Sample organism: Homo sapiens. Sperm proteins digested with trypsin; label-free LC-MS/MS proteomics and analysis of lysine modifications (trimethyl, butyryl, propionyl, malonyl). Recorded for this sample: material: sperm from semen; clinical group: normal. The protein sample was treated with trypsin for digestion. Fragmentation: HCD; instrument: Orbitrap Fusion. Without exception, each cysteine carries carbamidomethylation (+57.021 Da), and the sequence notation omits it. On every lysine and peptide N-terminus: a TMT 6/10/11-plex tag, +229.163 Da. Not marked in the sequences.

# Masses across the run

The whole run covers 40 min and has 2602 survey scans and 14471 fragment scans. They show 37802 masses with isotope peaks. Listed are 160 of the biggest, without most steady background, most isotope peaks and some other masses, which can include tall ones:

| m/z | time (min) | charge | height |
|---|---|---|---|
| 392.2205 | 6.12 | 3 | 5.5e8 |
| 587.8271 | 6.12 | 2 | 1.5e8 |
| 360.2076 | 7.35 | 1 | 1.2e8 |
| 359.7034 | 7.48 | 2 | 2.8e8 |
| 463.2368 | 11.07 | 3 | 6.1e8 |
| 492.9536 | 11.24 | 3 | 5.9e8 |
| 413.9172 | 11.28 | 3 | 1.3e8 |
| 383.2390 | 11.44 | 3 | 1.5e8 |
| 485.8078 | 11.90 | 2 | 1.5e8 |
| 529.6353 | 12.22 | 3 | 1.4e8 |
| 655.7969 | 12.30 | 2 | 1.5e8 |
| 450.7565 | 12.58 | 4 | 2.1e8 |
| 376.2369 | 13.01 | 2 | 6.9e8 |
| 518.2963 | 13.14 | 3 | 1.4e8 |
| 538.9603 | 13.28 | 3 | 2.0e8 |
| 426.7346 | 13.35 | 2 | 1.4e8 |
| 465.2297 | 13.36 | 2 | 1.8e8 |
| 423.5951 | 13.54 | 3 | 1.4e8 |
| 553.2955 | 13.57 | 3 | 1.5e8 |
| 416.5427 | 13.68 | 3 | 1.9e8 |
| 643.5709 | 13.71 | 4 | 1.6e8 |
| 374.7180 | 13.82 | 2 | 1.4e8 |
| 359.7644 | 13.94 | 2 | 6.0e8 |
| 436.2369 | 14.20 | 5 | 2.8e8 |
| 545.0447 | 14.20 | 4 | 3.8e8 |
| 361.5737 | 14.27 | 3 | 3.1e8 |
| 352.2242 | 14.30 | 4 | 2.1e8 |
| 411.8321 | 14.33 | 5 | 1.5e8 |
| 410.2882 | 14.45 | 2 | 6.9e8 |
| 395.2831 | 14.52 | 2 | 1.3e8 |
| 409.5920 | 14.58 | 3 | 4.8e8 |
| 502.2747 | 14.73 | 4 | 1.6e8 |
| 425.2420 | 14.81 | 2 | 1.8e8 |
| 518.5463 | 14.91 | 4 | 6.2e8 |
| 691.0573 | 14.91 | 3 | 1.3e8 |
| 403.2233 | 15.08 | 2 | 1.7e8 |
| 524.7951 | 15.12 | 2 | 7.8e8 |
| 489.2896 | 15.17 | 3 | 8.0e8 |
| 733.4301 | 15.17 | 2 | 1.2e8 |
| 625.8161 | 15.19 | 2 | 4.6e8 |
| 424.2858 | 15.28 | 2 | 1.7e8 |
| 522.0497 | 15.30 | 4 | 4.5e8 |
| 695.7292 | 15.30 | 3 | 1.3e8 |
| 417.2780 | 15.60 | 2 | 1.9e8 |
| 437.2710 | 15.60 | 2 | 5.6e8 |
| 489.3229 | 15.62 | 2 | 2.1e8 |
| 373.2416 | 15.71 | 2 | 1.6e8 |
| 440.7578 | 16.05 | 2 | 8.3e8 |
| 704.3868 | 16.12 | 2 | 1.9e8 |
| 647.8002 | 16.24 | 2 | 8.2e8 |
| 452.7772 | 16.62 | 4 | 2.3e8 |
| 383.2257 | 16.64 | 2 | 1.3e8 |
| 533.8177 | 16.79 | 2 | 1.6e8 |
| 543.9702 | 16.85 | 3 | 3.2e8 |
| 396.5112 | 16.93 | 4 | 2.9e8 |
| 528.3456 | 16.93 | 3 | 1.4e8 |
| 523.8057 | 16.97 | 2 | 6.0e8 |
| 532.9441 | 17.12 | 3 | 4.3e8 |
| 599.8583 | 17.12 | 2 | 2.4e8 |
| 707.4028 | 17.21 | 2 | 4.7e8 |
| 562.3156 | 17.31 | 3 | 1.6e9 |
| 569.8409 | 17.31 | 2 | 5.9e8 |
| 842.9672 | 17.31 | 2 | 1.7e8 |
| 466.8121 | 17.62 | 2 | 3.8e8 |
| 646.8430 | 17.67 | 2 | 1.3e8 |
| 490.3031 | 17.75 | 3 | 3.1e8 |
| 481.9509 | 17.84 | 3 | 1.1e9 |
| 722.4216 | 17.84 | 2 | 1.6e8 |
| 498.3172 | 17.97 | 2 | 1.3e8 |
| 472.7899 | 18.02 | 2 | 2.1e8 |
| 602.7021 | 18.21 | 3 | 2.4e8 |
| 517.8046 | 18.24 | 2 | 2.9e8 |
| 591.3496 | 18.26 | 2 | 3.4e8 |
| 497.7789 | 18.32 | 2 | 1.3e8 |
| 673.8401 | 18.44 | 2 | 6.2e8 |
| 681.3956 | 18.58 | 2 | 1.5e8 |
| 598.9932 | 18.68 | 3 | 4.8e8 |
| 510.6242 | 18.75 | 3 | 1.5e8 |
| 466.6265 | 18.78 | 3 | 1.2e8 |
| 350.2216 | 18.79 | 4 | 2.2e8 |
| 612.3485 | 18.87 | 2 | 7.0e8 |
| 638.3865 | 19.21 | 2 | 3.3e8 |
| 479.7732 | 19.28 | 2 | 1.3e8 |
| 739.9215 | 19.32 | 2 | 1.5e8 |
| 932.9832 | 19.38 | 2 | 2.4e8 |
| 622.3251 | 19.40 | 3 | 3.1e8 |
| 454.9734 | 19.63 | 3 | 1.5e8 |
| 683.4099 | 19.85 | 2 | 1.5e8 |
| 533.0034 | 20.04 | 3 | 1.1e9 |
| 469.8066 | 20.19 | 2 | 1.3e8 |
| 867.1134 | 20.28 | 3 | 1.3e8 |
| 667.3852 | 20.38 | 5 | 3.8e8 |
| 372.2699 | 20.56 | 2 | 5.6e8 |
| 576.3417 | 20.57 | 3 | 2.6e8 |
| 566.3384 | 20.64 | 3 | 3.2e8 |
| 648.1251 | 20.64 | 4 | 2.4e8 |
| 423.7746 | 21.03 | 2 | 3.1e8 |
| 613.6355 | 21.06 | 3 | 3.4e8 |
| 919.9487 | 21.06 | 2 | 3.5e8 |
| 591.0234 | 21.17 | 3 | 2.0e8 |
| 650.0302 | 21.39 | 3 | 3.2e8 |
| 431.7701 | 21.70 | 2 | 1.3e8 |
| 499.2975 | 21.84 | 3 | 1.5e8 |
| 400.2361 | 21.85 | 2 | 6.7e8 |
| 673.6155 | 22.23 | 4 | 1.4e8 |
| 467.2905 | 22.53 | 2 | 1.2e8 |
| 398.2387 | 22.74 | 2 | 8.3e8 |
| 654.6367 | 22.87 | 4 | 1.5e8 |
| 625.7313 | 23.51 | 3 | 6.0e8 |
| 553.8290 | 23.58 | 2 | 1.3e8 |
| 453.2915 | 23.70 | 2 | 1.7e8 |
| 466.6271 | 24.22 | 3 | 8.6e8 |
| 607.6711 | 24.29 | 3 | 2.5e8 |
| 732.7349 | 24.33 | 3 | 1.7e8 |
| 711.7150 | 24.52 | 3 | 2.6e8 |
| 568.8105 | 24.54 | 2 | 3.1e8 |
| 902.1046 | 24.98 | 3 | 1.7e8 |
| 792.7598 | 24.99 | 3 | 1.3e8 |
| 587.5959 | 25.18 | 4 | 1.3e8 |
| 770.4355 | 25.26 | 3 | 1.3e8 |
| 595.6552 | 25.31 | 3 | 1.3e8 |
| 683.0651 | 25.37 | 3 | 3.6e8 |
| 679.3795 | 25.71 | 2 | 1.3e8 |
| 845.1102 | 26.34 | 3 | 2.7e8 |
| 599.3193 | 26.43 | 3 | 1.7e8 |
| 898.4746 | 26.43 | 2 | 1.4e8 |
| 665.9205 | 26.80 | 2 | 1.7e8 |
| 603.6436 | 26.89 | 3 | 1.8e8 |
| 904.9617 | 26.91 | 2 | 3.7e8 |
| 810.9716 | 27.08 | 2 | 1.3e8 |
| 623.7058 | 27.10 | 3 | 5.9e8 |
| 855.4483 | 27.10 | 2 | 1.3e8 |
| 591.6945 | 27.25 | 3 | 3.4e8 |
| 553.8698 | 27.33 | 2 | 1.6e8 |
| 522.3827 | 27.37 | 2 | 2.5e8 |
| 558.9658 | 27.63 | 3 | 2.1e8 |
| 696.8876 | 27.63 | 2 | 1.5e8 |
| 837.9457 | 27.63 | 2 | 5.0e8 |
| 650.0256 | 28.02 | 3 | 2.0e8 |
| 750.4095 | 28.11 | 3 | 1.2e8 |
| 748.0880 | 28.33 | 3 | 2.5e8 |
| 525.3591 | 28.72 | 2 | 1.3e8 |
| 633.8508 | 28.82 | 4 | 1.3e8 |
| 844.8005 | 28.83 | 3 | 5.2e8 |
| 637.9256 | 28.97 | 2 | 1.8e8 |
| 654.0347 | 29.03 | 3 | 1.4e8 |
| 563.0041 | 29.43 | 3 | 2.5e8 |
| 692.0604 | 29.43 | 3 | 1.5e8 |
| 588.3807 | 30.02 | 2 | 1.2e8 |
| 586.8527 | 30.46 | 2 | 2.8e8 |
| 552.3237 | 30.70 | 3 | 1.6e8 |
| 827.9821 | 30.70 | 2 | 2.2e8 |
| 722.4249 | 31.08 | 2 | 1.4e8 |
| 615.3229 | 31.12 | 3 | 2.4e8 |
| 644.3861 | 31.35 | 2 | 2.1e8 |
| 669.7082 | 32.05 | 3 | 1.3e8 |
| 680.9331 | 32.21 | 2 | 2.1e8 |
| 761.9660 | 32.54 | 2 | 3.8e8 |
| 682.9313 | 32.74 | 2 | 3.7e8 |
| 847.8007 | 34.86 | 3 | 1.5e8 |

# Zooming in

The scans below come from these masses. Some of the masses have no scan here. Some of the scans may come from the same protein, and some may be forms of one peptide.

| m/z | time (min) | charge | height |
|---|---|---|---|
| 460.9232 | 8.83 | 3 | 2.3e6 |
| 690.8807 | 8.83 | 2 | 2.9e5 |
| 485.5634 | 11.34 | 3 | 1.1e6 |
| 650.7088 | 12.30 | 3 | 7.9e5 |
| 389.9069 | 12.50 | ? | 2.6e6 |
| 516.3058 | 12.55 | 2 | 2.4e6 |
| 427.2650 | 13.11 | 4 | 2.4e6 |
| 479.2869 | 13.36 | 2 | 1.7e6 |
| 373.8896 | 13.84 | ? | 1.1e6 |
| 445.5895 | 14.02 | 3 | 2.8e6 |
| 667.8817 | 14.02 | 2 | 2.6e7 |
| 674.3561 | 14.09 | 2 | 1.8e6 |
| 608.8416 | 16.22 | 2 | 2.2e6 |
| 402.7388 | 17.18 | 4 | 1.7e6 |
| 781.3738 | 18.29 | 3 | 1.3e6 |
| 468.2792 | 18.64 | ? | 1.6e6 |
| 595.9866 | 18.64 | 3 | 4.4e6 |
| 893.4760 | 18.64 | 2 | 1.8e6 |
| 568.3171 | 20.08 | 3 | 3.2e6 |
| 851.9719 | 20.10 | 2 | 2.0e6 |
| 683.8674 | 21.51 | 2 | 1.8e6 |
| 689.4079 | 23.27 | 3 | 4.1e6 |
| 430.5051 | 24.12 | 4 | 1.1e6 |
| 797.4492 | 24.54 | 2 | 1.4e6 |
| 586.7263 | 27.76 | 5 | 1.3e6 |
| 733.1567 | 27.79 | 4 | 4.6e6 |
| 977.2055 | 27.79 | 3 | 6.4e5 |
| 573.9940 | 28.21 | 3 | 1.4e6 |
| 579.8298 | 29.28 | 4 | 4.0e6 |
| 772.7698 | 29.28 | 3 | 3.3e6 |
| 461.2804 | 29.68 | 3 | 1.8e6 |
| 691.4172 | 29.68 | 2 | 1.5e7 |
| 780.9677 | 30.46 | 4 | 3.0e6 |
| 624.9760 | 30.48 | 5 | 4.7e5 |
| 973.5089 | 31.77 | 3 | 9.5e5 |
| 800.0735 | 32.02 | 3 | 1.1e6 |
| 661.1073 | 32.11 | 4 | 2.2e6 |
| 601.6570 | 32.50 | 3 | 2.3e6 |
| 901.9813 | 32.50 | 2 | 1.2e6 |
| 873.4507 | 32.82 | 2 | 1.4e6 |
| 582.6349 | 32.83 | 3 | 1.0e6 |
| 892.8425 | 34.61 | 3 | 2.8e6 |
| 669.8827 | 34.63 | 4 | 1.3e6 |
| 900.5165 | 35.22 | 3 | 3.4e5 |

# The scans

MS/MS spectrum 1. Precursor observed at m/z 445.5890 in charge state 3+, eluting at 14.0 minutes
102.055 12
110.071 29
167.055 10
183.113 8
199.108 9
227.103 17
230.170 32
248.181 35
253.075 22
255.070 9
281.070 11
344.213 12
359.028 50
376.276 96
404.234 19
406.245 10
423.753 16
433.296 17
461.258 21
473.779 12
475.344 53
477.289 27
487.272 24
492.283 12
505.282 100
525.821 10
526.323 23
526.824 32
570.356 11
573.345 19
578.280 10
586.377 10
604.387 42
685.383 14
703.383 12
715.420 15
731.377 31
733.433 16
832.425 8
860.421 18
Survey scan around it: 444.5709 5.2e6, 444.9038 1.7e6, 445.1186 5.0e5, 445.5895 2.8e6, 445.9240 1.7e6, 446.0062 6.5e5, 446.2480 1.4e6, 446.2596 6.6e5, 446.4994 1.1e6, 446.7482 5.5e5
Fragment matches:
376.28 y1 +K
475.34 y2 +V
604.39 y3 +E
733.43 y4 +E
404.23 b2 +SS
505.28 b3 +T
731.38 b5 +PE
860.42 b6 +E
586.38 y3-H2O
715.42 y4-H2O
487.27 b3-H2O
477.29 a3
703.38 a5
832.43 a6
199.11 internal-TP
227.10 internal-PE
102.06 imm E
230.17 tag ion
Top hit: SSTPEEVK 99%

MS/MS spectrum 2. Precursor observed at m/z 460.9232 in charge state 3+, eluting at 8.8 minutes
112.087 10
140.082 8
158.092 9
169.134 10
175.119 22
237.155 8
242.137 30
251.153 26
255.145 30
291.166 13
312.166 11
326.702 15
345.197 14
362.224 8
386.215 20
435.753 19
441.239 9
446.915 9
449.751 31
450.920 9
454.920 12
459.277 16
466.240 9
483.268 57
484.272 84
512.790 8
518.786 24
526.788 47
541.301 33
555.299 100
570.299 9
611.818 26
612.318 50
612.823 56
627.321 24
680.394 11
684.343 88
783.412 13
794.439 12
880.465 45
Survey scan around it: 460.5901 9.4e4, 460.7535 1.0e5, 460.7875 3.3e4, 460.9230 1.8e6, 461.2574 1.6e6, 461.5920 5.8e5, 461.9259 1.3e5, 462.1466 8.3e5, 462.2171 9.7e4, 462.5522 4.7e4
Fragment matches:
175.12 y1 +R
386.22 y4 +GGP
483.27 y5 +P
242.14 y5++
570.30 y6 +S
627.32 y7 +G
684.34 y8 +G
783.41 y9 +V
880.47 y10 +P
518.79 y11++ +R
345.20 b1 +D
251.15 b2++ +R
449.75 b7++
526.79 b9++ +PG
555.30 b10++ +G
158.09 y1-NH3
255.15 y2-NH3
312.17 y3-NH3
466.24 y5-NH3
484.27 b2-NH3
291.17 b3-NH3++
680.39 b4-NH3
794.44 b6-NH3
441.24 b7-NH3++
454.92 p-H2O+++
112.09 imm R-NH3
Top hit: DRPVGGSPGGPR 99%

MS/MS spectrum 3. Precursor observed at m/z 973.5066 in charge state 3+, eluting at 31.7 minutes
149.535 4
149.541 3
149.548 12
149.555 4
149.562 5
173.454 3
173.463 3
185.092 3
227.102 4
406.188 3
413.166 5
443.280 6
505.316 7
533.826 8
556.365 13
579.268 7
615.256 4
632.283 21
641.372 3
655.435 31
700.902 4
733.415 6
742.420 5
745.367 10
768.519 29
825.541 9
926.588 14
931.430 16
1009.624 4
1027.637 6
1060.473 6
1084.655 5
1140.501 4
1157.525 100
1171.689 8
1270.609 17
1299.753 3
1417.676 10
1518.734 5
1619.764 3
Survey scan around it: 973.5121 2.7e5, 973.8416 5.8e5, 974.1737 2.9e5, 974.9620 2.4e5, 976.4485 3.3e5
Fragment matches:
406.19 y3 +CAR
632.28 y5 +PE
745.37 y6 +L
931.43 y8 +GE
1060.47 y9 +E
1157.53 y10 +P
579.27 y10++
1270.61 y11 +L
1417.68 y12 +F
1518.73 y13 +T
1619.76 y14 +T
443.28 b2 +NV
556.37 b3 +L
655.44 b4 +V
768.52 b5 +I
825.54 b6 +G
926.59 b7 +T
1027.64 b8 +T
1084.66 b9 +G
1171.69 b10 +S
1299.75 b11 +Q
615.26 y5-NH3
1140.50 y10-NH3
1009.62 b8-H2O
227.10 internal-PE
413.17 internal-PEGE
Top hit: NVLVIGTTGSQTTFLPEGELPECAR 99%

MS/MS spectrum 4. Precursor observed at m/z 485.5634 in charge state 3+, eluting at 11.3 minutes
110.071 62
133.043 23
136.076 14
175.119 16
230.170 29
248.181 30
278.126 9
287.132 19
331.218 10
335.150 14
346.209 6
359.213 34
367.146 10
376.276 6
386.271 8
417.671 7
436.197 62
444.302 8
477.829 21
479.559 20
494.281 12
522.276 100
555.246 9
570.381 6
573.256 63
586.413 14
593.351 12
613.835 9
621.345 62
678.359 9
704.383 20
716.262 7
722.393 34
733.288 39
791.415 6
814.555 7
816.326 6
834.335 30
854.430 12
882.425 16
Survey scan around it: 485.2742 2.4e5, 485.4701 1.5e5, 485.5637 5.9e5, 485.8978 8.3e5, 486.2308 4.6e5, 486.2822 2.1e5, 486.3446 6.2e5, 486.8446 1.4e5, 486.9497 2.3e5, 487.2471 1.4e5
Fragment matches:
175.12 y1 +R
335.15 y2 +C
436.20 y3 +T
573.26 y4 +H
287.13 y4++
733.29 y5 +C
367.15 y5++
834.34 y6 +T
417.67 y6++
359.21 b1 +E
522.28 b2 +Y
621.35 b3 +V
722.39 b4 +T
882.43 b5 +C
555.25 y4-H2O
278.13 y4-H2O++
716.26 y5-NH3
816.33 y6-H2O
704.38 b4-H2O
331.22 a1
494.28 a2
593.35 a3
854.43 a5
479.56 p-H2O+++
110.07 imm H
133.04 imm C(cam)
136.08 imm Y
230.17 tag ion
Top hit: EYVTCHTCR 99%

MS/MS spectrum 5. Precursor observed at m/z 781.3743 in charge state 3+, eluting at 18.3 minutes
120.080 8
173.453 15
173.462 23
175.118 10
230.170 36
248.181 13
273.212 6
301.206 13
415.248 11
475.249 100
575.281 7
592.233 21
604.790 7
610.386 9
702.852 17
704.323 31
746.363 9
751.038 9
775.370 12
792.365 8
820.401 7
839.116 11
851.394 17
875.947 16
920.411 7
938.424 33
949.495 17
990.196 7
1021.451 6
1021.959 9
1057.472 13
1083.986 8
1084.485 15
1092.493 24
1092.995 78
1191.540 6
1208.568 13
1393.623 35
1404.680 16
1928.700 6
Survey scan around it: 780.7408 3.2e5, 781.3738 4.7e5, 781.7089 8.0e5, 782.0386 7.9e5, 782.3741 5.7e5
Fragment matches:
175.12 y1 +R
592.23 y4 +PCC
949.50 y5 +K
475.25 y5++
1208.57 y8 +SGD
604.79 y8++
1404.68 y10 +PV
702.85 y10++
746.36 y11++ +S
1021.45 y15++
301.21 b1 +A
415.25 b2 +N
575.28 b3 +C
704.32 b4 +E
851.39 b5 +F
938.42 b6 +S
1393.62 b11
875.95 b12++ +K
1191.54 y8-NH3
920.41 b6-H2O
273.21 a1
775.37 p-H2O+++
120.08 imm F
230.17 tag ion
1021.96 y15++ M+1
Top hit: ANCEFSPVSGDKPCCR 99%

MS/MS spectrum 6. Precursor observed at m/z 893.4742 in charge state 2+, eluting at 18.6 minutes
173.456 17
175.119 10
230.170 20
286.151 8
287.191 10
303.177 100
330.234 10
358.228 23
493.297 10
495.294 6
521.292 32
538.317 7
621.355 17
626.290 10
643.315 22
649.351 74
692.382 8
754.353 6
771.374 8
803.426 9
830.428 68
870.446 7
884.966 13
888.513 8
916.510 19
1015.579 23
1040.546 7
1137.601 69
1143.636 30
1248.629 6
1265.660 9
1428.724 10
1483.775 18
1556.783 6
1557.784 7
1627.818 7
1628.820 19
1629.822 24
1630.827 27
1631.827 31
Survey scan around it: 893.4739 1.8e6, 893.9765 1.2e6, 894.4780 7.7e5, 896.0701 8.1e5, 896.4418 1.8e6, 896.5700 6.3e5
Fragment matches:
175.12 y1 +R
303.18 y2 +Q
643.32 y6
771.37 y7 +Q
870.45 y8 +V
1040.55 y10 +GL
1137.60 y11 +P
1265.66 y12 +Q
1428.72 y13 +Y
287.19 b1 +G
358.23 b2 +A
521.29 b3 +Y
649.35 b4 +Q
803.43 b6 +PG
916.51 b7 +L
1015.58 b8 +V
1143.64 b9 +Q
1483.78 b13
286.15 y2-NH3
626.29 y6-NH3
754.35 y7-NH3
1248.63 y12-NH3
330.23 a2
493.30 a3
621.36 a4
888.51 a7
884.97 p-NH3++
495.29 internal-PGLVQ
230.17 tag ion
Top hit: GAYQPGLVQPGADQR 99%

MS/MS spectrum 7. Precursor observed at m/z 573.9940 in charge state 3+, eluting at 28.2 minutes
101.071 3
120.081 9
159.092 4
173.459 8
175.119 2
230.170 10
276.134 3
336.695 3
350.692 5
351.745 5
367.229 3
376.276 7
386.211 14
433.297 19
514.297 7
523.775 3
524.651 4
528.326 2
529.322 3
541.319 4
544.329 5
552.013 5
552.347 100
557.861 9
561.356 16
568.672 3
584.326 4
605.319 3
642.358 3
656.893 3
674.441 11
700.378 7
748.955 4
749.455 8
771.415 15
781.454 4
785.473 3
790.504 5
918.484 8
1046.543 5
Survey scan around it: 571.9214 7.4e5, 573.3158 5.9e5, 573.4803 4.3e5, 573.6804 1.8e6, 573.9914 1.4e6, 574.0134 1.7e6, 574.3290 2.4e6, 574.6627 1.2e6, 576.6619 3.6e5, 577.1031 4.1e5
Fragment matches:
376.28 y1 +K
433.30 y2 +G
561.36 y3 +Q
674.44 y4 +L
367.23 b1 +H
514.30 b2 +F
700.38 b3 +W
350.69 b3++
771.42 b4 +A
386.21 b4++
918.48 b5 +F
1046.54 b6 +Q
523.78 b6++
544.33 y3-NH3
785.47 y5-NH3
276.13 internal-FQ
101.07 imm Q
120.08 imm F
159.09 imm W
230.17 tag ion
Top hit: HFWAFQLQGK 99%

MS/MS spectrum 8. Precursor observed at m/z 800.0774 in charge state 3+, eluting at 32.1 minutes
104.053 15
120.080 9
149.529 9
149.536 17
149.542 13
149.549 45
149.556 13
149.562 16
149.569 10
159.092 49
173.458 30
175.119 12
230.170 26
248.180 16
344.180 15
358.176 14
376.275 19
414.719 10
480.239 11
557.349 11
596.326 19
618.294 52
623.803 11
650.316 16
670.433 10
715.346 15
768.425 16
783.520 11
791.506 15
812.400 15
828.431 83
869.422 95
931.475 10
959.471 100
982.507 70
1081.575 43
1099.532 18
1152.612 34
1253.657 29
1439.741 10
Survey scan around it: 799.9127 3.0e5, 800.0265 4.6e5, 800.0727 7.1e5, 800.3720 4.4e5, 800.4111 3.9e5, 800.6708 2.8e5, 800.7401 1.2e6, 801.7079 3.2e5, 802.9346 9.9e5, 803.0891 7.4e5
Fragment matches:
175.12 y1 +R
596.33 y5
812.40 y7 +TN(deam)
869.42 y8 +G
982.51 y9 +I
1081.58 y10 +V
1152.61 y11 +A
1253.66 y12 +T
1439.74 y13 +W
618.29 b4
715.35 b5 +P
828.43 b6 +L
959.47 b7 +M
931.48 a7
104.05 imm M
159.09 imm W
230.17 tag ion
Top hit: DASDPLMWTAVIGTN(deam)NIHGR 85%

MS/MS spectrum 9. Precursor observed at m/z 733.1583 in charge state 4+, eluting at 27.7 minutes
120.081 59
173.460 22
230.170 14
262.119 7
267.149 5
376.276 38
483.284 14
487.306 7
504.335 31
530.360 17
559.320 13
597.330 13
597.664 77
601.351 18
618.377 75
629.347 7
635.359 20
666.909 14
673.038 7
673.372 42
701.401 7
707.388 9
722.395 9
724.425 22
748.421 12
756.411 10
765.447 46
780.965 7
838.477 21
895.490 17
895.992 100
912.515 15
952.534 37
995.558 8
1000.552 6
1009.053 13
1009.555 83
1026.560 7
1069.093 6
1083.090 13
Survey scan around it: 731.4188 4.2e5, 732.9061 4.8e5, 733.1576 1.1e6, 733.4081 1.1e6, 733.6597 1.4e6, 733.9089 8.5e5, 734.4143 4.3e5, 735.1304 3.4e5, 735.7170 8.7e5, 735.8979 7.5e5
Fragment matches:
376.28 y1 +K
504.34 y2 +Q
618.38 y3 +N
765.45 y4 +F
912.52 y5 +F
1026.56 y6 +N
530.36 b3++ +KKD
666.91 b6++ +ASD
724.43 b7++ +D
483.28 b7+++
780.97 b8++ +L
838.48 b9++ +D
559.32 b9+++
895.99 b10++ +D
597.66 b10+++
952.53 b11++ +L
635.36 b11+++
1009.56 b12++ +N
673.37 b12+++
1083.09 b13++ +F
722.40 b13+++
487.31 y2-NH3
601.35 y3-NH3
748.42 y4-NH3
895.49 y5-NH3
1000.55 b12-H2O++
262.12 internal-NF
120.08 imm F
230.17 tag ion
Top hit: KKDASDDLDDLNFFNQK 99%

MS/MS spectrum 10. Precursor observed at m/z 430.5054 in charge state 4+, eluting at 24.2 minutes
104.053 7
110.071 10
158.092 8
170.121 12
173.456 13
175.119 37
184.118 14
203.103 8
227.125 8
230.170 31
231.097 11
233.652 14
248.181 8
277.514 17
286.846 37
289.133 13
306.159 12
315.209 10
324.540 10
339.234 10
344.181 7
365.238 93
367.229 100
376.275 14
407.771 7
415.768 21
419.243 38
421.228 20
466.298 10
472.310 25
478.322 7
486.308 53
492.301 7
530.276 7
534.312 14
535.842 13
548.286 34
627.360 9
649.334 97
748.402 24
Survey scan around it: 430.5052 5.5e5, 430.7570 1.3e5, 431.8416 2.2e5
Fragment matches:
376.28 y1 +K
627.36 y6++
367.23 b1 +H
184.12 b1++
466.30 b2 +V
233.65 b2++
492.30 b4++ +CK
339.23 a1
110.07 imm H
230.17 tag ion
Top hit: HVCKICSK 65%

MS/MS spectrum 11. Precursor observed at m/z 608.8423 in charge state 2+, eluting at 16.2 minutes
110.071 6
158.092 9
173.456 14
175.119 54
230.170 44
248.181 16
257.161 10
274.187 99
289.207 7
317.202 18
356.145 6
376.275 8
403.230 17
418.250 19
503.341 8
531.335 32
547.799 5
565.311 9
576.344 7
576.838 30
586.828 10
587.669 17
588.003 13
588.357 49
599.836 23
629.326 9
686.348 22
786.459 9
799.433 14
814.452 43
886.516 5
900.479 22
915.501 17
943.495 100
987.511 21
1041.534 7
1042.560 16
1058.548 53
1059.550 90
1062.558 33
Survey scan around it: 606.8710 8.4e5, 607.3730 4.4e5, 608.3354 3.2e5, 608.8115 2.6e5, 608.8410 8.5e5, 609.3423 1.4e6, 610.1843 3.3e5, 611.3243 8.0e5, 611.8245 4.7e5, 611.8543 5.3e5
Fragment matches:
175.12 y1 +R
274.19 y2 +V
403.23 y3 +E
629.33 y5 +PE
686.35 y6 +G
799.43 y7 +L
900.48 y8 +T
317.20 b1 +S
418.25 b2 +T
531.34 b3 +L
588.36 b4 +G
814.45 b6 +PE
943.50 b7 +E
1042.56 b8 +V
158.09 y1-NH3
257.16 y2-NH3
289.21 a1
503.34 a3
786.46 a6
915.50 a7
599.84 p-H2O++
356.15 internal-PEE
230.17 tag ion
Top hit: STLGPEEVR 99%

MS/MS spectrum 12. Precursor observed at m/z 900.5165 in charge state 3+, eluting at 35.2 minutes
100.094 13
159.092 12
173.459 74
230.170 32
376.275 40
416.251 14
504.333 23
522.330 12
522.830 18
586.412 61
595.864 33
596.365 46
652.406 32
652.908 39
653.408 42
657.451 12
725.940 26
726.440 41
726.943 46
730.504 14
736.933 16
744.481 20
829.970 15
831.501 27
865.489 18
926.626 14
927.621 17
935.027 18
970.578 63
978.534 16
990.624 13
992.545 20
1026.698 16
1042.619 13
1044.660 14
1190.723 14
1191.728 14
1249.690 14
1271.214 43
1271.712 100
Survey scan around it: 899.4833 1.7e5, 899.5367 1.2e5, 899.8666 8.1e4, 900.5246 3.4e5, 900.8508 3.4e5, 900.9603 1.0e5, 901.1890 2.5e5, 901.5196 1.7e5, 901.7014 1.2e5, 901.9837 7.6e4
Fragment matches: -
Top hit: unassigned

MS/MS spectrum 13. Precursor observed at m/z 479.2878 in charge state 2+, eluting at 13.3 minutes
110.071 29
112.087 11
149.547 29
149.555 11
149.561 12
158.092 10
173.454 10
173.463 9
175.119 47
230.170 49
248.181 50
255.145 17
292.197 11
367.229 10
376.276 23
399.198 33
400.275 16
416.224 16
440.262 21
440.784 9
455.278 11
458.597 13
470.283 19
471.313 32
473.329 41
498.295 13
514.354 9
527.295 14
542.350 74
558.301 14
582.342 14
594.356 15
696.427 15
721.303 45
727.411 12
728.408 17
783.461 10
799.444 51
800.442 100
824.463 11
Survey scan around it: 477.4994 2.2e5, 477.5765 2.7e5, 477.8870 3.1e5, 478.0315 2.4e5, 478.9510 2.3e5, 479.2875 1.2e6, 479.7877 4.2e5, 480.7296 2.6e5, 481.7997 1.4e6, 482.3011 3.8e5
Fragment matches:
175.12 y1 +R
416.22 y4 +PGS
558.30 y6 +AA
400.28 b2 +GL
471.31 b3 +A
542.35 b4 +A
696.43 b6 +PG
783.46 b7 +S
158.09 y1-NH3
399.20 y4-NH3
514.35 a4
470.28 p-H2O++
112.09 imm R-NH3
230.17 tag ion
Top hit: GLAAPGSR 95%

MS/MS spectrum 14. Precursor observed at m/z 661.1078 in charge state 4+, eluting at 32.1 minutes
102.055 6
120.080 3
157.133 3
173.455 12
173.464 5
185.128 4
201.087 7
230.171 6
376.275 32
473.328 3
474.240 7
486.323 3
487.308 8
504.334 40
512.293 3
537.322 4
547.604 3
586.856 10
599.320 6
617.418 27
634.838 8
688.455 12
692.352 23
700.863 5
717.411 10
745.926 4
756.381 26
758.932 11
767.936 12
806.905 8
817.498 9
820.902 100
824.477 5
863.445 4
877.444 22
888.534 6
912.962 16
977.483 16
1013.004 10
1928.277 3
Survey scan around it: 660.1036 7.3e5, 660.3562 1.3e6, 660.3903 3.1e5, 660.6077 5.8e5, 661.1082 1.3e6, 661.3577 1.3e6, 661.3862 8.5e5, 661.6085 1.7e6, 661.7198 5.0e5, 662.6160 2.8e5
Fragment matches:
376.28 y1 +K
504.33 y2 +Q
617.42 y3 +L
688.46 y4 +A
817.50 y5 +E
888.53 y6 +A
474.24 b2 +ED
599.32 b8++
634.84 b9++ +A
692.35 b10++ +D
756.38 b11++ +Q
820.90 b12++ +E
877.44 b13++ +L
912.96 b14++ +A
977.48 b15++ +E
1013.00 b16++ +A
486.32 y2-H2O
487.31 y2-NH3
157.13 internal-IA-CO
185.13 internal-IA
201.09 internal-AE
102.06 imm E
230.17 tag ion
Top hit: EDVRPEEIADQELAEALQK 99%

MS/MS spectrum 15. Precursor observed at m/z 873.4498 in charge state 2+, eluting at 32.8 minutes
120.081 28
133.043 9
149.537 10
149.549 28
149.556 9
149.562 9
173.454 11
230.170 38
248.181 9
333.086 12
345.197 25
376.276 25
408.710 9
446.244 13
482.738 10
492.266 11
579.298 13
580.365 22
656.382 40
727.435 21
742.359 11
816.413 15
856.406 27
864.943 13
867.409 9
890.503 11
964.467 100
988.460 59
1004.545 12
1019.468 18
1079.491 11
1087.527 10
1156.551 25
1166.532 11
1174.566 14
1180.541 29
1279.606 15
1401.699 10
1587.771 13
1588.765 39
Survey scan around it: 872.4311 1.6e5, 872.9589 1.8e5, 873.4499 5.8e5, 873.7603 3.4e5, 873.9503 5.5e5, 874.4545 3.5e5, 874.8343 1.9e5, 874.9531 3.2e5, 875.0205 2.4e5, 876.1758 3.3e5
Fragment matches:
376.28 y1 +K
580.37 y3 +GF
727.44 y4 +F
890.50 y5 +Y
1004.55 y6 +N
1401.70 y9 +FSY
345.20 b1 +D
492.27 b2 +F
579.30 b3 +S
742.36 b4 +Y
856.41 b5 +N
1019.47 b6 +Y
1166.53 b7 +F
864.94 p-NH3++
120.08 imm F
230.17 tag ion
Top hit: DFSYNYFGFK 99%

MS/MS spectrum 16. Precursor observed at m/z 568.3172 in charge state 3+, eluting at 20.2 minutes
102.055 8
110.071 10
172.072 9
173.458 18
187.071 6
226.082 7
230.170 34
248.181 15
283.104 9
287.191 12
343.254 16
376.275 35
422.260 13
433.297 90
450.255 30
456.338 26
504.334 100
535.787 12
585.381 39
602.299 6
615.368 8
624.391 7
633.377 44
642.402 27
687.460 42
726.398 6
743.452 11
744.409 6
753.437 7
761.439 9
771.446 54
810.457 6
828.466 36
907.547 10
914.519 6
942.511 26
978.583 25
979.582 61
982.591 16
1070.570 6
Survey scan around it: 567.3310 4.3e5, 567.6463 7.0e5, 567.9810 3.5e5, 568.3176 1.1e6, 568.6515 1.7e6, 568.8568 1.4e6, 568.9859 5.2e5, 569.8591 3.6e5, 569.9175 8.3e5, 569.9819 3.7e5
Fragment matches:
376.28 y1 +K
433.30 y2 +G
504.33 y3 +A
633.38 y4 +E
761.44 y5 +Q
343.25 b1 +I
456.34 b2 +L
585.38 b3 +E
642.40 b4 +G
771.45 b5 +E
828.47 b6 +G
942.51 b7 +N
1070.57 b8 +Q
615.37 y4-H2O
744.41 y5-NH3
624.39 b4-H2O
753.44 b5-H2O
810.46 b6-H2O
743.45 a5
914.52 a7
172.07 internal-GN
187.07 internal-EG
102.06 imm E
230.17 tag ion
Top hit: ILEGEGNQEAGK 99%

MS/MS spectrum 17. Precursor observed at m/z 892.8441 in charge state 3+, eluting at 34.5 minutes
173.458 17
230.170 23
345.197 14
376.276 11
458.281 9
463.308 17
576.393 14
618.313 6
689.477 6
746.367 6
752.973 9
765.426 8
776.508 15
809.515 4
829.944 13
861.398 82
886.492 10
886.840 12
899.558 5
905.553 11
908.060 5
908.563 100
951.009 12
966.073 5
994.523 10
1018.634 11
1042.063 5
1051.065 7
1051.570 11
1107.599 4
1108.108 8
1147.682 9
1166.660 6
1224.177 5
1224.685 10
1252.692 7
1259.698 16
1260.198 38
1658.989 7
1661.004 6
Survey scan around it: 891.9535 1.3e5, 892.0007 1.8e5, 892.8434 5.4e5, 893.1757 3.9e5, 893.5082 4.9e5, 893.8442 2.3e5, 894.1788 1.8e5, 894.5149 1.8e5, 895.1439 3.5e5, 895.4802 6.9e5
Fragment matches:
376.28 y1 +K
463.31 y2 +S
576.39 y3 +I
689.48 y4 +I
776.51 y5 +S
905.55 y6 +E
1018.63 y7 +L
1147.68 y8 +E
752.97 y9++ +K
809.52 y10++ +I
908.56 y12++ +PT
966.07 y13++ +D
1166.66 y16++ +LCQ
345.20 b1 +D
458.28 b2 +L
618.31 b3 +C
746.37 b4 +Q
861.40 b5 +D
765.43 b9++
829.94 b10++ +E
886.49 b11++ +L
951.01 b12++ +E
994.52 b13++ +S
1051.07 b14++ +I
1107.60 b15++ +I
899.56 y12-H2O++
1042.06 b14-H2O++
886.84 p-H2O+++
230.17 tag ion
1051.57 b14++ M+1
1108.11 b15++ M+1
Top hit: DLCQDPTIKELESIISK 99%

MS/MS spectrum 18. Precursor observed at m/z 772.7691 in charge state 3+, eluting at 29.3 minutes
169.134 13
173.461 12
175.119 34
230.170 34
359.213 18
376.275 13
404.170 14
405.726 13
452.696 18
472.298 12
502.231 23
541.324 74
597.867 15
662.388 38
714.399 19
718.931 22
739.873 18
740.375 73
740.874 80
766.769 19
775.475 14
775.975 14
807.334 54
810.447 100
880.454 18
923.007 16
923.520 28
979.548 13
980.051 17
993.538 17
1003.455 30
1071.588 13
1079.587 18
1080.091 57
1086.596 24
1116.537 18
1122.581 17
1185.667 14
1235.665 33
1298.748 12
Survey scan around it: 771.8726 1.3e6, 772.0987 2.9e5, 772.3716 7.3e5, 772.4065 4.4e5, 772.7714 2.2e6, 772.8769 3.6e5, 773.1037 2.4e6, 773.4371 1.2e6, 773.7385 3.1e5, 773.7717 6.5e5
Fragment matches:
175.12 y1 +R
880.45 y7
993.54 y8 +I
1122.58 y9 +E
1235.67 y10 +I
923.01 y13++ +HKD
979.55 y14++ +L
359.21 b1 +E
472.30 b2 +L
541.32 b5++ +HKD
597.87 b6++ +I
662.39 b7++ +E
718.93 b8++ +I
775.48 b9++ +L
1071.59 b14++
766.77 p-H2O+++
230.17 tag ion
775.98 b9++ M+1
980.05 y14++ M+1
Top hit: ELHKDIEILSQTFER 99%

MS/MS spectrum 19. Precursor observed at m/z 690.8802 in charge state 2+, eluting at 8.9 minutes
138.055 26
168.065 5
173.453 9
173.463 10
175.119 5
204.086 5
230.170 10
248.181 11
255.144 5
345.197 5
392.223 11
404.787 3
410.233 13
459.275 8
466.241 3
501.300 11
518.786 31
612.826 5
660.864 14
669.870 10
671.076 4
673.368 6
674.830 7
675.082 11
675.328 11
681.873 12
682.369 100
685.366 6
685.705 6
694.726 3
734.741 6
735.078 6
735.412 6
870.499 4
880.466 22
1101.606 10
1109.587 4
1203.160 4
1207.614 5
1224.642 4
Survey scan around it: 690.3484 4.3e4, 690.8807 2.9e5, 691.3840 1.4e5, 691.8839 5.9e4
Same neutral mass as scan 2, at another charge and at about the same time. The peaks in common include that scan's b1, y1, y10 and y11++.
Fragment matches:
175.12 y1 +R
880.47 y10
518.79 y11++ +R
345.20 b1 +D
501.30 b2 +R
1109.59 b10
255.14 y2-NH3
466.24 y5-NH3
681.87 p-H2O++
682.37 p-NH3++
230.17 tag ion
Top hit: DRPVGGSPGGPR 90%

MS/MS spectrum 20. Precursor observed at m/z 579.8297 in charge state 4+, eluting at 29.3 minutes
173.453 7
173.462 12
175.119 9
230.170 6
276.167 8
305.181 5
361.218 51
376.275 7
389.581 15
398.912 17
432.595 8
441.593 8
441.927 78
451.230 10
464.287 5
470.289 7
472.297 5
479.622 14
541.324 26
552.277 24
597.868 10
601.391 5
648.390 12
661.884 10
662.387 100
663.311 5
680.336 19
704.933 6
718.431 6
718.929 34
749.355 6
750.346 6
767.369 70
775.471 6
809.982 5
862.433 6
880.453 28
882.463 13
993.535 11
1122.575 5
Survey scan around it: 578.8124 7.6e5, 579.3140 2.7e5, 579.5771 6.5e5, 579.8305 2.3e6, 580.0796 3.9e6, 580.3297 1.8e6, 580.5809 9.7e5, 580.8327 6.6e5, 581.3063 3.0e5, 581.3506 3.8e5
Same neutral mass as scan 18, in a different charge state and at about the same time. The peaks in common include that scan's b6++, b7++, b8++, b9++, y1, y7, y8 and y9.
Fragment matches:
175.12 y1 +R
451.23 y3 +FE
552.28 y4 +T
680.34 y5 +Q
767.37 y6 +S
880.45 y7 +L
993.54 y8 +I
1122.58 y9 +E
472.30 b2 +EL
305.18 b3++ +H
541.32 b5++ +KD
361.22 b5+++
597.87 b6++ +I
398.91 b6+++
662.39 b7++ +E
441.93 b7+++
718.93 b8++ +I
479.62 b8+++
775.47 b9++ +L
663.31 y5-NH3
749.36 y6-H2O
750.35 y6-NH3
862.43 y7-H2O
809.98 b10-H2O++
230.17 tag ion
Top hit: ELHKDIEILSQTFER 99%

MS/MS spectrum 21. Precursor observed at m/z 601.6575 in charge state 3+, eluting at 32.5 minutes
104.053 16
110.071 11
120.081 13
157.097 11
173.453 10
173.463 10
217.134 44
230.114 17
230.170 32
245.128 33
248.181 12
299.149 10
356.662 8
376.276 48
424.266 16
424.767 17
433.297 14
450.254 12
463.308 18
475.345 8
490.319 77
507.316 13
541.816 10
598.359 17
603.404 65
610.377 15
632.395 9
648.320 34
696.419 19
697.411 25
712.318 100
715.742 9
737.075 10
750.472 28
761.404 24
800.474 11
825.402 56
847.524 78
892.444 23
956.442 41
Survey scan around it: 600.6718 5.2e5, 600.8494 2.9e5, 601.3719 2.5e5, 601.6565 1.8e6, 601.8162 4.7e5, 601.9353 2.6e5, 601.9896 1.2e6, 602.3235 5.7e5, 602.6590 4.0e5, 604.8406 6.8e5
Fragment matches:
376.28 y1 +K
490.32 y2 +N
603.40 y3 +I
750.47 y4 +F
847.52 y5 +P
424.27 y5++
450.25 b2 +GY
712.32 b4 +M(ox)D
825.40 b5 +L
956.44 b6 +M
648.32 b4-CH4SO
761.40 b5-CH4SO
892.44 b6-CH4SO
217.13 internal-PF-CO
245.13 internal-PF
104.05 imm M
120.08 imm F
230.17 tag ion
424.77 y5++ M+1
Top hit: GYM(ox)DLMPFINK 99%

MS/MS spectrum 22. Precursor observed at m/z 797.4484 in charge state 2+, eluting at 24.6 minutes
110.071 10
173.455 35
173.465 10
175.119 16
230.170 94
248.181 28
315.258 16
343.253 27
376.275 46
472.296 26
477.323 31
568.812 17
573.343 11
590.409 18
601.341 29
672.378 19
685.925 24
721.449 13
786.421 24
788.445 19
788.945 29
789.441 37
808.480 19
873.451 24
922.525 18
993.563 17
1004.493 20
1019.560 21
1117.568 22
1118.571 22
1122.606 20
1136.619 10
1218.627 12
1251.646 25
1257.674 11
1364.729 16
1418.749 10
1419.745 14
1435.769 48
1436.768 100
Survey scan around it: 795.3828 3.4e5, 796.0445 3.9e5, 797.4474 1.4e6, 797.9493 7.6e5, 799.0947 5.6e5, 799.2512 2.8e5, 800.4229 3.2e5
Fragment matches:
376.28 y1 +K
477.32 y2 +T
590.41 y3 +L
721.45 y4 +M
808.48 y5 +S
922.53 y6 +N
993.56 y7 +A
1122.61 y8 +E
1251.65 y9 +E
343.25 b1 +L
472.30 b2 +E
601.34 b3 +E
672.38 b4 +A
786.42 b5 +N
873.45 b6 +S
1004.49 b7 +M
1117.57 b8 +L
1218.63 b9 +T
315.26 a1
573.34 a3
788.45 p-H2O++
788.95 p-NH3++
230.17 tag ion
789.44 p-NH3++ M+1
1118.57 b8 M+1
Top hit: LEEANSMLTK 99%

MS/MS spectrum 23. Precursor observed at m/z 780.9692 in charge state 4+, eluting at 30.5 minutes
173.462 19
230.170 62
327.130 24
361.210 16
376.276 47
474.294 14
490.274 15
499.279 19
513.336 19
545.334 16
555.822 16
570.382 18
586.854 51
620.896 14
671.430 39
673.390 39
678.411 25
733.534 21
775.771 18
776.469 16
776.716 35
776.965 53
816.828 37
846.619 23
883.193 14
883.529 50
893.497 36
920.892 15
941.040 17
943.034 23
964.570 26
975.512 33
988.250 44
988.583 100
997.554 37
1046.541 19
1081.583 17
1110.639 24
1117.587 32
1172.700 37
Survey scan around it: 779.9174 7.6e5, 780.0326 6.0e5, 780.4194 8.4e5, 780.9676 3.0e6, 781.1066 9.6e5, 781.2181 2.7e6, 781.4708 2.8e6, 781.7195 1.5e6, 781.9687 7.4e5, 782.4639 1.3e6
Fragment matches:
376.28 y1 +K
733.53 y2 +K
846.62 y3 +I
941.04 y12++
816.83 y15+++ +PLK
883.19 y17+++ +AQ
920.89 y18+++ +L
361.21 b1 +M
474.29 b2 +L
545.33 b3 +A
673.39 b4 +Q
883.53 b6 +PL
620.90 b7++ +K
678.41 b8++ +D
893.50 b12++
943.03 b13++ +V
1081.58 b15++ +YN
776.47 p-H2O++++
776.72 p-NH3++++
230.17 tag ion
776.97 p-NH3++++ M+1
Top hit: MLAQPLKDSDVEVYNIIKK 99%

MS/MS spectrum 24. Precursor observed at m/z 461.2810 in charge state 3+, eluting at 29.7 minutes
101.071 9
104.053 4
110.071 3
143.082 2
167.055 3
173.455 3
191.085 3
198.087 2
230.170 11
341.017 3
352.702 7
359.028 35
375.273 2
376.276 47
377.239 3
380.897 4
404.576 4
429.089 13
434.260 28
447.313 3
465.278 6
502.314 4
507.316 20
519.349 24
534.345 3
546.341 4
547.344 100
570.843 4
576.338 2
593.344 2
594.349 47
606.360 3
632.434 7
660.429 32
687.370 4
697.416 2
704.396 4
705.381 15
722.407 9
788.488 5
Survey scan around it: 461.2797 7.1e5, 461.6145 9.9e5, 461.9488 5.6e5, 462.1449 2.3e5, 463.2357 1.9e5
Fragment matches:
376.28 y1 +K
507.32 y2 +M
594.35 y3 +S
722.41 y4 +Q
377.24 b1 +F
434.26 b2 +G
547.34 b3 +L
660.43 b4 +I
788.49 b5 +Q
576.34 y3-H2O
704.40 y4-H2O
705.38 y4-NH3
352.70 y4-H2O++
519.35 a3
632.43 a4
101.07 imm Q
104.05 imm M
230.17 tag ion
Top hit: FGLIQSMK 99%

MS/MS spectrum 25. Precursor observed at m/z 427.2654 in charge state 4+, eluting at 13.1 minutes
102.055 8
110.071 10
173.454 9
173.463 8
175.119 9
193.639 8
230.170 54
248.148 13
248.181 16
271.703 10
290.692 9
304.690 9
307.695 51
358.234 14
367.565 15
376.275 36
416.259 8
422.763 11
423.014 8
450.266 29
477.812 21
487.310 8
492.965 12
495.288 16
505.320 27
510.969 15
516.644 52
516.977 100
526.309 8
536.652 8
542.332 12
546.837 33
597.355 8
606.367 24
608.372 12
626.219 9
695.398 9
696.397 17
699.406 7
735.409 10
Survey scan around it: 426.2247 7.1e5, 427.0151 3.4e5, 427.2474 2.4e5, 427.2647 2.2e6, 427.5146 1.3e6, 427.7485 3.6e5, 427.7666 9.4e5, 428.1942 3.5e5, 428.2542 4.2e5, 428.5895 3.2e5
Fragment matches:
376.28 y1 +K
505.32 y2 +E
606.37 y3 +T
735.41 y4 +E
546.84 y5++ +K
193.64 b1++ +R
307.70 b3++ +LD
367.57 b5+++ +KE
487.31 y2-H2O
597.36 b3-NH3
477.81 b4-NH3++
542.33 b5-NH3++
422.76 p-H2O++++
423.01 p-NH3++++
102.06 imm E
230.17 tag ion
Top hit: RLDKETEK 99%

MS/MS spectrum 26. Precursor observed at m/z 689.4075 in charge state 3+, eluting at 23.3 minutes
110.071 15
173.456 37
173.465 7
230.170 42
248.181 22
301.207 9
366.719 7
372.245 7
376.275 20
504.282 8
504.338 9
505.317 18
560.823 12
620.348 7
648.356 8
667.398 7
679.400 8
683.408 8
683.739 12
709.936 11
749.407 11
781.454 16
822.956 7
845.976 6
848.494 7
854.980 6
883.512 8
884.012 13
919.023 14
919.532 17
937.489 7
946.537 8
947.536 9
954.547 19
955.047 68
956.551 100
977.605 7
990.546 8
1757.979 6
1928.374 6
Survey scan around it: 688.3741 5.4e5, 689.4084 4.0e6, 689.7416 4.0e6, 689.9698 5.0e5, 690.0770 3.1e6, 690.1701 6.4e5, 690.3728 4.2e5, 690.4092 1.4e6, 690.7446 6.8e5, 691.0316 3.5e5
Fragment matches:
376.28 y1 +K
505.32 y2 +E
620.35 y3 +D
977.61 y4 +K
709.94 y8++
883.51 y11++ +AFE
301.21 b1 +A
372.25 b2 +A
648.36 b4 +FE
749.41 b5 +T
990.55 b7 +LQ
781.45 b10++ +VKD
845.98 b11++ +E
683.41 p-H2O+++
683.74 p-NH3+++
230.17 tag ion
884.01 y11++ M+1
Top hit: AAFETLQVKDEK 99%

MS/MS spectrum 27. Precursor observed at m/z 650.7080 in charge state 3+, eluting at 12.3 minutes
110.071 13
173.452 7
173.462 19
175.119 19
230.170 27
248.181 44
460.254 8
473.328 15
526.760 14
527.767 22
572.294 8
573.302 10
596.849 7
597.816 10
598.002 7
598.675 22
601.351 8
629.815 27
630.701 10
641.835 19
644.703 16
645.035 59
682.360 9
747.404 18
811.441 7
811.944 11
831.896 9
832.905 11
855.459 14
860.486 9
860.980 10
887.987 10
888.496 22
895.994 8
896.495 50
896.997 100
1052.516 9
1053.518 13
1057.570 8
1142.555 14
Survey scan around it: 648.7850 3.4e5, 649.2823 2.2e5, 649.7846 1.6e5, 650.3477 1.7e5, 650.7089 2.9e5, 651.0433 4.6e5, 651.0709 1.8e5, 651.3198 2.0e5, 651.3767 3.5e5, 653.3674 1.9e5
Fragment matches:
175.12 y1 +R
460.25 y5++
811.44 y9++
888.50 b9++
644.70 p-H2O+++
645.04 p-NH3+++
230.17 tag ion
811.94 y9++ M+1
Top hit: VSKEEEEKER 90%

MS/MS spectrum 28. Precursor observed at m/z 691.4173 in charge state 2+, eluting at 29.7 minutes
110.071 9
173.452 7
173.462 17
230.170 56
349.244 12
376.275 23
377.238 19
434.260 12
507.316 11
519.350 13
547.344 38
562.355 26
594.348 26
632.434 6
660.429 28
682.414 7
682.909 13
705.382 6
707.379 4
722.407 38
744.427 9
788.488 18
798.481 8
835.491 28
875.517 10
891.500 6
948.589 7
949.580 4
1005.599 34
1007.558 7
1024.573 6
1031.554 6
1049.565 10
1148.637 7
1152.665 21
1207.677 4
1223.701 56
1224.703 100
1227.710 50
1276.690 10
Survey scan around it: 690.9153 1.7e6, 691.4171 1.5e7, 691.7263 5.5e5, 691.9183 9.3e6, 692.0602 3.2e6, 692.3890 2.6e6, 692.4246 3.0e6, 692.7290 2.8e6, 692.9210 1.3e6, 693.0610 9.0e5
Same neutral mass as scan 24, at another charge and at about the same time. Shared peaks include that scan's b2, b3, b4, b5, y1, y2, y3 and y4.
Fragment matches:
376.28 y1 +K
507.32 y2 +M
594.35 y3 +S
722.41 y4 +Q
835.49 y5 +I
1005.60 y7 +GL
377.24 b1 +F
434.26 b2 +G
547.34 b3 +L
660.43 b4 +I
788.49 b5 +Q
875.52 b6 +S
705.38 y4-NH3
349.24 a1
519.35 a3
632.43 a4
682.41 p-H2O++
682.91 p-NH3++
230.17 tag ion
Top hit: FGLIQSMK 99%

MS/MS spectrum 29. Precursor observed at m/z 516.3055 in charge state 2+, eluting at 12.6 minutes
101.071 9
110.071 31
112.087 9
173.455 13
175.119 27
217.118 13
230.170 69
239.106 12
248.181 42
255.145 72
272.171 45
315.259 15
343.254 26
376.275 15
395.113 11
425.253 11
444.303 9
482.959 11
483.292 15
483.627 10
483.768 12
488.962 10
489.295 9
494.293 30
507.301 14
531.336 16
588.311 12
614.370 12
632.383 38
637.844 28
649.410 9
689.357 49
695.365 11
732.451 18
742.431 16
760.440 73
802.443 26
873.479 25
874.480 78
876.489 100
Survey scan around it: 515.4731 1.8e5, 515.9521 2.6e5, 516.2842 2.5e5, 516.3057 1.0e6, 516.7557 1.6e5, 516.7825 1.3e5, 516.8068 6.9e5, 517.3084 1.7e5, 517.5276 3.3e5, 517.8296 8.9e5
Fragment matches:
175.12 y1 +R
272.17 y2 +P
588.31 y5 +STQ
689.36 y6 +T
343.25 b1 +L
444.30 b2 +T
531.34 b3 +S
632.38 b4 +T
760.44 b5 +Q
255.15 y2-NH3
614.37 b4-H2O
742.43 b5-H2O
315.26 a1
732.45 a5
507.30 p-H2O++
101.07 imm Q
112.09 imm R-NH3
230.17 tag ion
Top hit: LTSTQPR 99%

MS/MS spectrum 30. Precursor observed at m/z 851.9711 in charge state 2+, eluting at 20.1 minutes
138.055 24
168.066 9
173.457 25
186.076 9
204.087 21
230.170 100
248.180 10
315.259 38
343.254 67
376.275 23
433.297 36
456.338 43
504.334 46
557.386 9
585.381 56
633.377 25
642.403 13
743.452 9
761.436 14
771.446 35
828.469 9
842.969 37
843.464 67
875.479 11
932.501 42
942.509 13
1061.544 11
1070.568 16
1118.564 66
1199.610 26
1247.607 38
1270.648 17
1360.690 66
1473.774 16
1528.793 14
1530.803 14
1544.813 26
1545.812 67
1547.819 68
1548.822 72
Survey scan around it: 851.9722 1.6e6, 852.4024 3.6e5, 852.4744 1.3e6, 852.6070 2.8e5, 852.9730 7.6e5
The same neutral mass as scan 16, in a different charge state and at about the same time. Shared peaks include that scan's b6, b7, b8, y1, y2, y3, y4 and y5.
Fragment matches:
376.28 y1 +K
433.30 y2 +G
504.33 y3 +A
633.38 y4 +E
761.44 y5 +Q
875.48 y6 +N
932.50 y7 +G
1061.54 y8 +E
1118.56 y9 +G
1247.61 y10 +E
1360.69 y11 +L
343.25 b1 +I
456.34 b2 +L
585.38 b3 +E
642.40 b4 +G
771.45 b5 +E
828.47 b6 +G
942.51 b7 +N
1070.57 b8 +Q
1199.61 b9 +E
1270.65 b10 +A
315.26 a1
557.39 a3
743.45 a5
842.97 p-H2O++
843.46 p-NH3++
230.17 tag ion
Top hit: ILEGEGNQEAGK 99%

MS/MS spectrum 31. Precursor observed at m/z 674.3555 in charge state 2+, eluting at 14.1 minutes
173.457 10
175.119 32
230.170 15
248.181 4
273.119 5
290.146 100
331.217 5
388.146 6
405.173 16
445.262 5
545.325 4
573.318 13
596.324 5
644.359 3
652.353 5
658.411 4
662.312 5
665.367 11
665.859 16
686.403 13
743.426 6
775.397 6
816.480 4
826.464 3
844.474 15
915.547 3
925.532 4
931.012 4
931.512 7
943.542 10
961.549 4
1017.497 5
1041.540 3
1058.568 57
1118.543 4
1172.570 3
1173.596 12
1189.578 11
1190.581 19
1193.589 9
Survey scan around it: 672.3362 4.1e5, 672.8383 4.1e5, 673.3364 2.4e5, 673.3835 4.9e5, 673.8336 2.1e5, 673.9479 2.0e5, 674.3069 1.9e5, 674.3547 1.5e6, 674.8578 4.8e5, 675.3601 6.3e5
Fragment matches:
175.12 y1 +R
290.15 y2 +D
405.17 y3 +N(deam)
662.31 y6 +GTV
775.40 y7 +I
1017.50 y9 +NQ
331.22 b1 +T
445.26 b2 +N
573.32 b3 +Q
686.40 b4 +I
743.43 b5 +G
844.47 b6 +T
943.54 b7 +V
1058.57 b8 +N(deam)
1173.60 b9 +D
273.12 y2-NH3
388.15 y3-NH3
826.46 b6-H2O
925.53 b7-H2O
1041.54 b8-NH3
545.33 a3
658.41 a4
816.48 a6
915.55 a7
230.17 tag ion
Top hit: TNQIGTVN(deam)DR 99%

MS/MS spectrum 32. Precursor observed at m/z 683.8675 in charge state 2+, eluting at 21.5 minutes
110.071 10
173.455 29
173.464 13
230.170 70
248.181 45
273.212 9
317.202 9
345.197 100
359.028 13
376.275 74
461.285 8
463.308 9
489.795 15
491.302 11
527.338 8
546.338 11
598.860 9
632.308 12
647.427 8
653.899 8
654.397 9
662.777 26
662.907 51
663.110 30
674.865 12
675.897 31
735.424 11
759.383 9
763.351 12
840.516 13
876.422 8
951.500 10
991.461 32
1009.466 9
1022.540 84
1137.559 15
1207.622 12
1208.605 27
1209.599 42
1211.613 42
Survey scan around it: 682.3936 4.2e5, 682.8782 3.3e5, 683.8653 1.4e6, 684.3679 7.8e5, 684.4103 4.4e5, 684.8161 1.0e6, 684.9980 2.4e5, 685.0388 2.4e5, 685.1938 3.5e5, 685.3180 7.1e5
Fragment matches:
376.28 y1 +K
491.30 y2 +D
735.42 y4 +MI
951.50 y6 +SE
1022.54 y7 +A
345.20 b1 +N(deam)
632.31 b4 +ASE
763.35 b5 +M
991.46 b7 +ID
317.20 a1
674.87 p-H2O++
230.17 tag ion
Top hit: N(deam)ASEMIDK 99%

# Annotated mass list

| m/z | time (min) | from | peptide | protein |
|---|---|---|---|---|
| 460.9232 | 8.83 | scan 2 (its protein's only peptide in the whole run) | DRPVGGSPGGPR | ZNRF2 (rests on one peptide) |
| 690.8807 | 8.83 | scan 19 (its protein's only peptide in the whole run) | DRPVGGSPGGPR | ZNRF2 (rests on one peptide) |
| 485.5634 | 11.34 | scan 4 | EYVTCHTCR | EIF2S2 |
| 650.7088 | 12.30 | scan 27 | VSKEEEEKER | RRM1 |
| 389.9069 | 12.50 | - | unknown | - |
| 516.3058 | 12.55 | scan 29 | LTSTQPR | QRICH2 |
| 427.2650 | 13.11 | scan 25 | RLDKETEK | CERT1 |
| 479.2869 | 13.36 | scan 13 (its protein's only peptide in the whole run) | GLAAPGSR | TMEM41B (rests on one peptide) |
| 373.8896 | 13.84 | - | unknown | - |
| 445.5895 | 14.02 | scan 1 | SSTPEEVK | CFL1 |
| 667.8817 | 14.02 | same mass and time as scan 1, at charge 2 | SSTPEEVK | CFL1 |
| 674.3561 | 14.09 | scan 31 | TNQIGTVN(deam)DR | IST1 |
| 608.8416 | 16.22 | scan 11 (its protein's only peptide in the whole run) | STLGPEEVR | HEATR5B (rests on one peptide) |
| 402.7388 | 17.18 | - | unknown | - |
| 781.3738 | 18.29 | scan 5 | ANCEFSPVSGDKPCCR | CD38 |
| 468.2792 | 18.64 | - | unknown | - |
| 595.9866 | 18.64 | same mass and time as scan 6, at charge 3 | GAYQPGLVQPGADQR | QRICH2 |
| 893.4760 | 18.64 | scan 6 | GAYQPGLVQPGADQR | QRICH2 |
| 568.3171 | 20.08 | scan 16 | ILEGEGNQEAGK | QRICH2 |
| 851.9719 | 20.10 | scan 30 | ILEGEGNQEAGK | QRICH2 |
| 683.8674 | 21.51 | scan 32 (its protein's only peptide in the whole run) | N(deam)ASEMIDK | ATP5F1C (rests on one peptide) |
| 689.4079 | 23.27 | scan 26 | AAFETLQVKDEK | CCDC65 |
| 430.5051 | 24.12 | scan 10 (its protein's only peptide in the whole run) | HVCKICSK (uncertain) | ZNF541, if the peptide is right (rests on one peptide) |
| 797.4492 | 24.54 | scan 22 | LEEANSMLTK | ROCK1 |
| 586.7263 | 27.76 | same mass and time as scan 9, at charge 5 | KKDASDDLDDLNFFNQK | EIF2S2 |
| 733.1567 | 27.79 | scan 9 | KKDASDDLDDLNFFNQK | EIF2S2 |
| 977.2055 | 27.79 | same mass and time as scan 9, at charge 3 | KKDASDDLDDLNFFNQK | EIF2S2 |
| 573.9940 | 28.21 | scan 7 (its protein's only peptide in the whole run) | HFWAFQLQGK | PHYKPL (rests on one peptide) |
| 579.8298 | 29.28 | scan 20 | ELHKDIEILSQTFER | CCDC65 |
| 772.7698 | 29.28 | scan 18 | ELHKDIEILSQTFER | CCDC65 |
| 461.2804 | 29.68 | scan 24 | FGLIQSMK | IST1 |
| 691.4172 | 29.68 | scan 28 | FGLIQSMK | IST1 |
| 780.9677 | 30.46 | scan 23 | MLAQPLKDSDVEVYNIIKK | SHMT1 |
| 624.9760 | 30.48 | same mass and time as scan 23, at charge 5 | MLAQPLKDSDVEVYNIIKK | SHMT1 |
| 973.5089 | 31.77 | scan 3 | NVLVIGTTGSQTTFLPEGELPECAR | DDI2 |
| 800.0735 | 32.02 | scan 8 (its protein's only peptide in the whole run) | DASDPLMWTAVIGTN(deam)NIHGR | TMPRSS12 (rests on one peptide) |
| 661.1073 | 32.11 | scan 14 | EDVRPEEIADQELAEALQK | DDI2 |
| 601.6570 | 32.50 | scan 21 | GYM(ox)DLMPFINK | TXNL1 |
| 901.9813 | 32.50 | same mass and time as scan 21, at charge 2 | GYM(ox)DLMPFINK | TXNL1 |
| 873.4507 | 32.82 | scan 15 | DFSYNYFGFK | RRM1 |
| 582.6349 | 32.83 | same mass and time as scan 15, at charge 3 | DFSYNYFGFK | RRM1 |
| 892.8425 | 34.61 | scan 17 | DLCQDPTIKELESIISK | CD38 |
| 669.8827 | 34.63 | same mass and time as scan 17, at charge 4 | DLCQDPTIKELESIISK | CD38 |
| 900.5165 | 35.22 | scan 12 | unknown | - |

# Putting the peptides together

- Scans 3 and 14: 2 peptides of Protein DDI1 homolog 2 (DDI2, Q5TDH0). These scans cover residues 339-363 and 371-389 of its 399 residues.
- Scans 4 and 9: 2 peptides of Eukaryotic translation initiation factor 2 subunit 2 (EIF2S2, P20042). These scans cover residues 63-79 and 277-285 of its 333 residues.
- Scans 5 and 17: 2 peptides of ADP-ribosyl cyclase/cyclic ADP-ribose hydrolase 1 (CD38, P28907). These scans cover residues 2-17 and 252-268 of its 300 residues.
- Scans 6, 16, 29 and 30: 3 peptides of Glutamine-rich protein 2 (QRICH2, Q9H0J4). These scans cover residues 182-188, 418-432 and 1107-1118 of its 1663 residues.
- Scans 15 and 27: 2 peptides of Ribonucleoside-diphosphate reductase large subunit (RRM1, P23921). These scans cover residues 140-149 and 763-772 of its 792 residues.
- Scans 18, 20 and 26: 2 peptides of Dynein regulatory complex subunit 2 (CCDC65, Q8IXS2). These scans cover residues 76-90 and 242-253 of its 484 residues.
- Scans 24, 28 and 31: 2 peptides of IST1 homolog (IST1, P53990). These scans cover residues 83-90 and 138-147 of its 364 residues.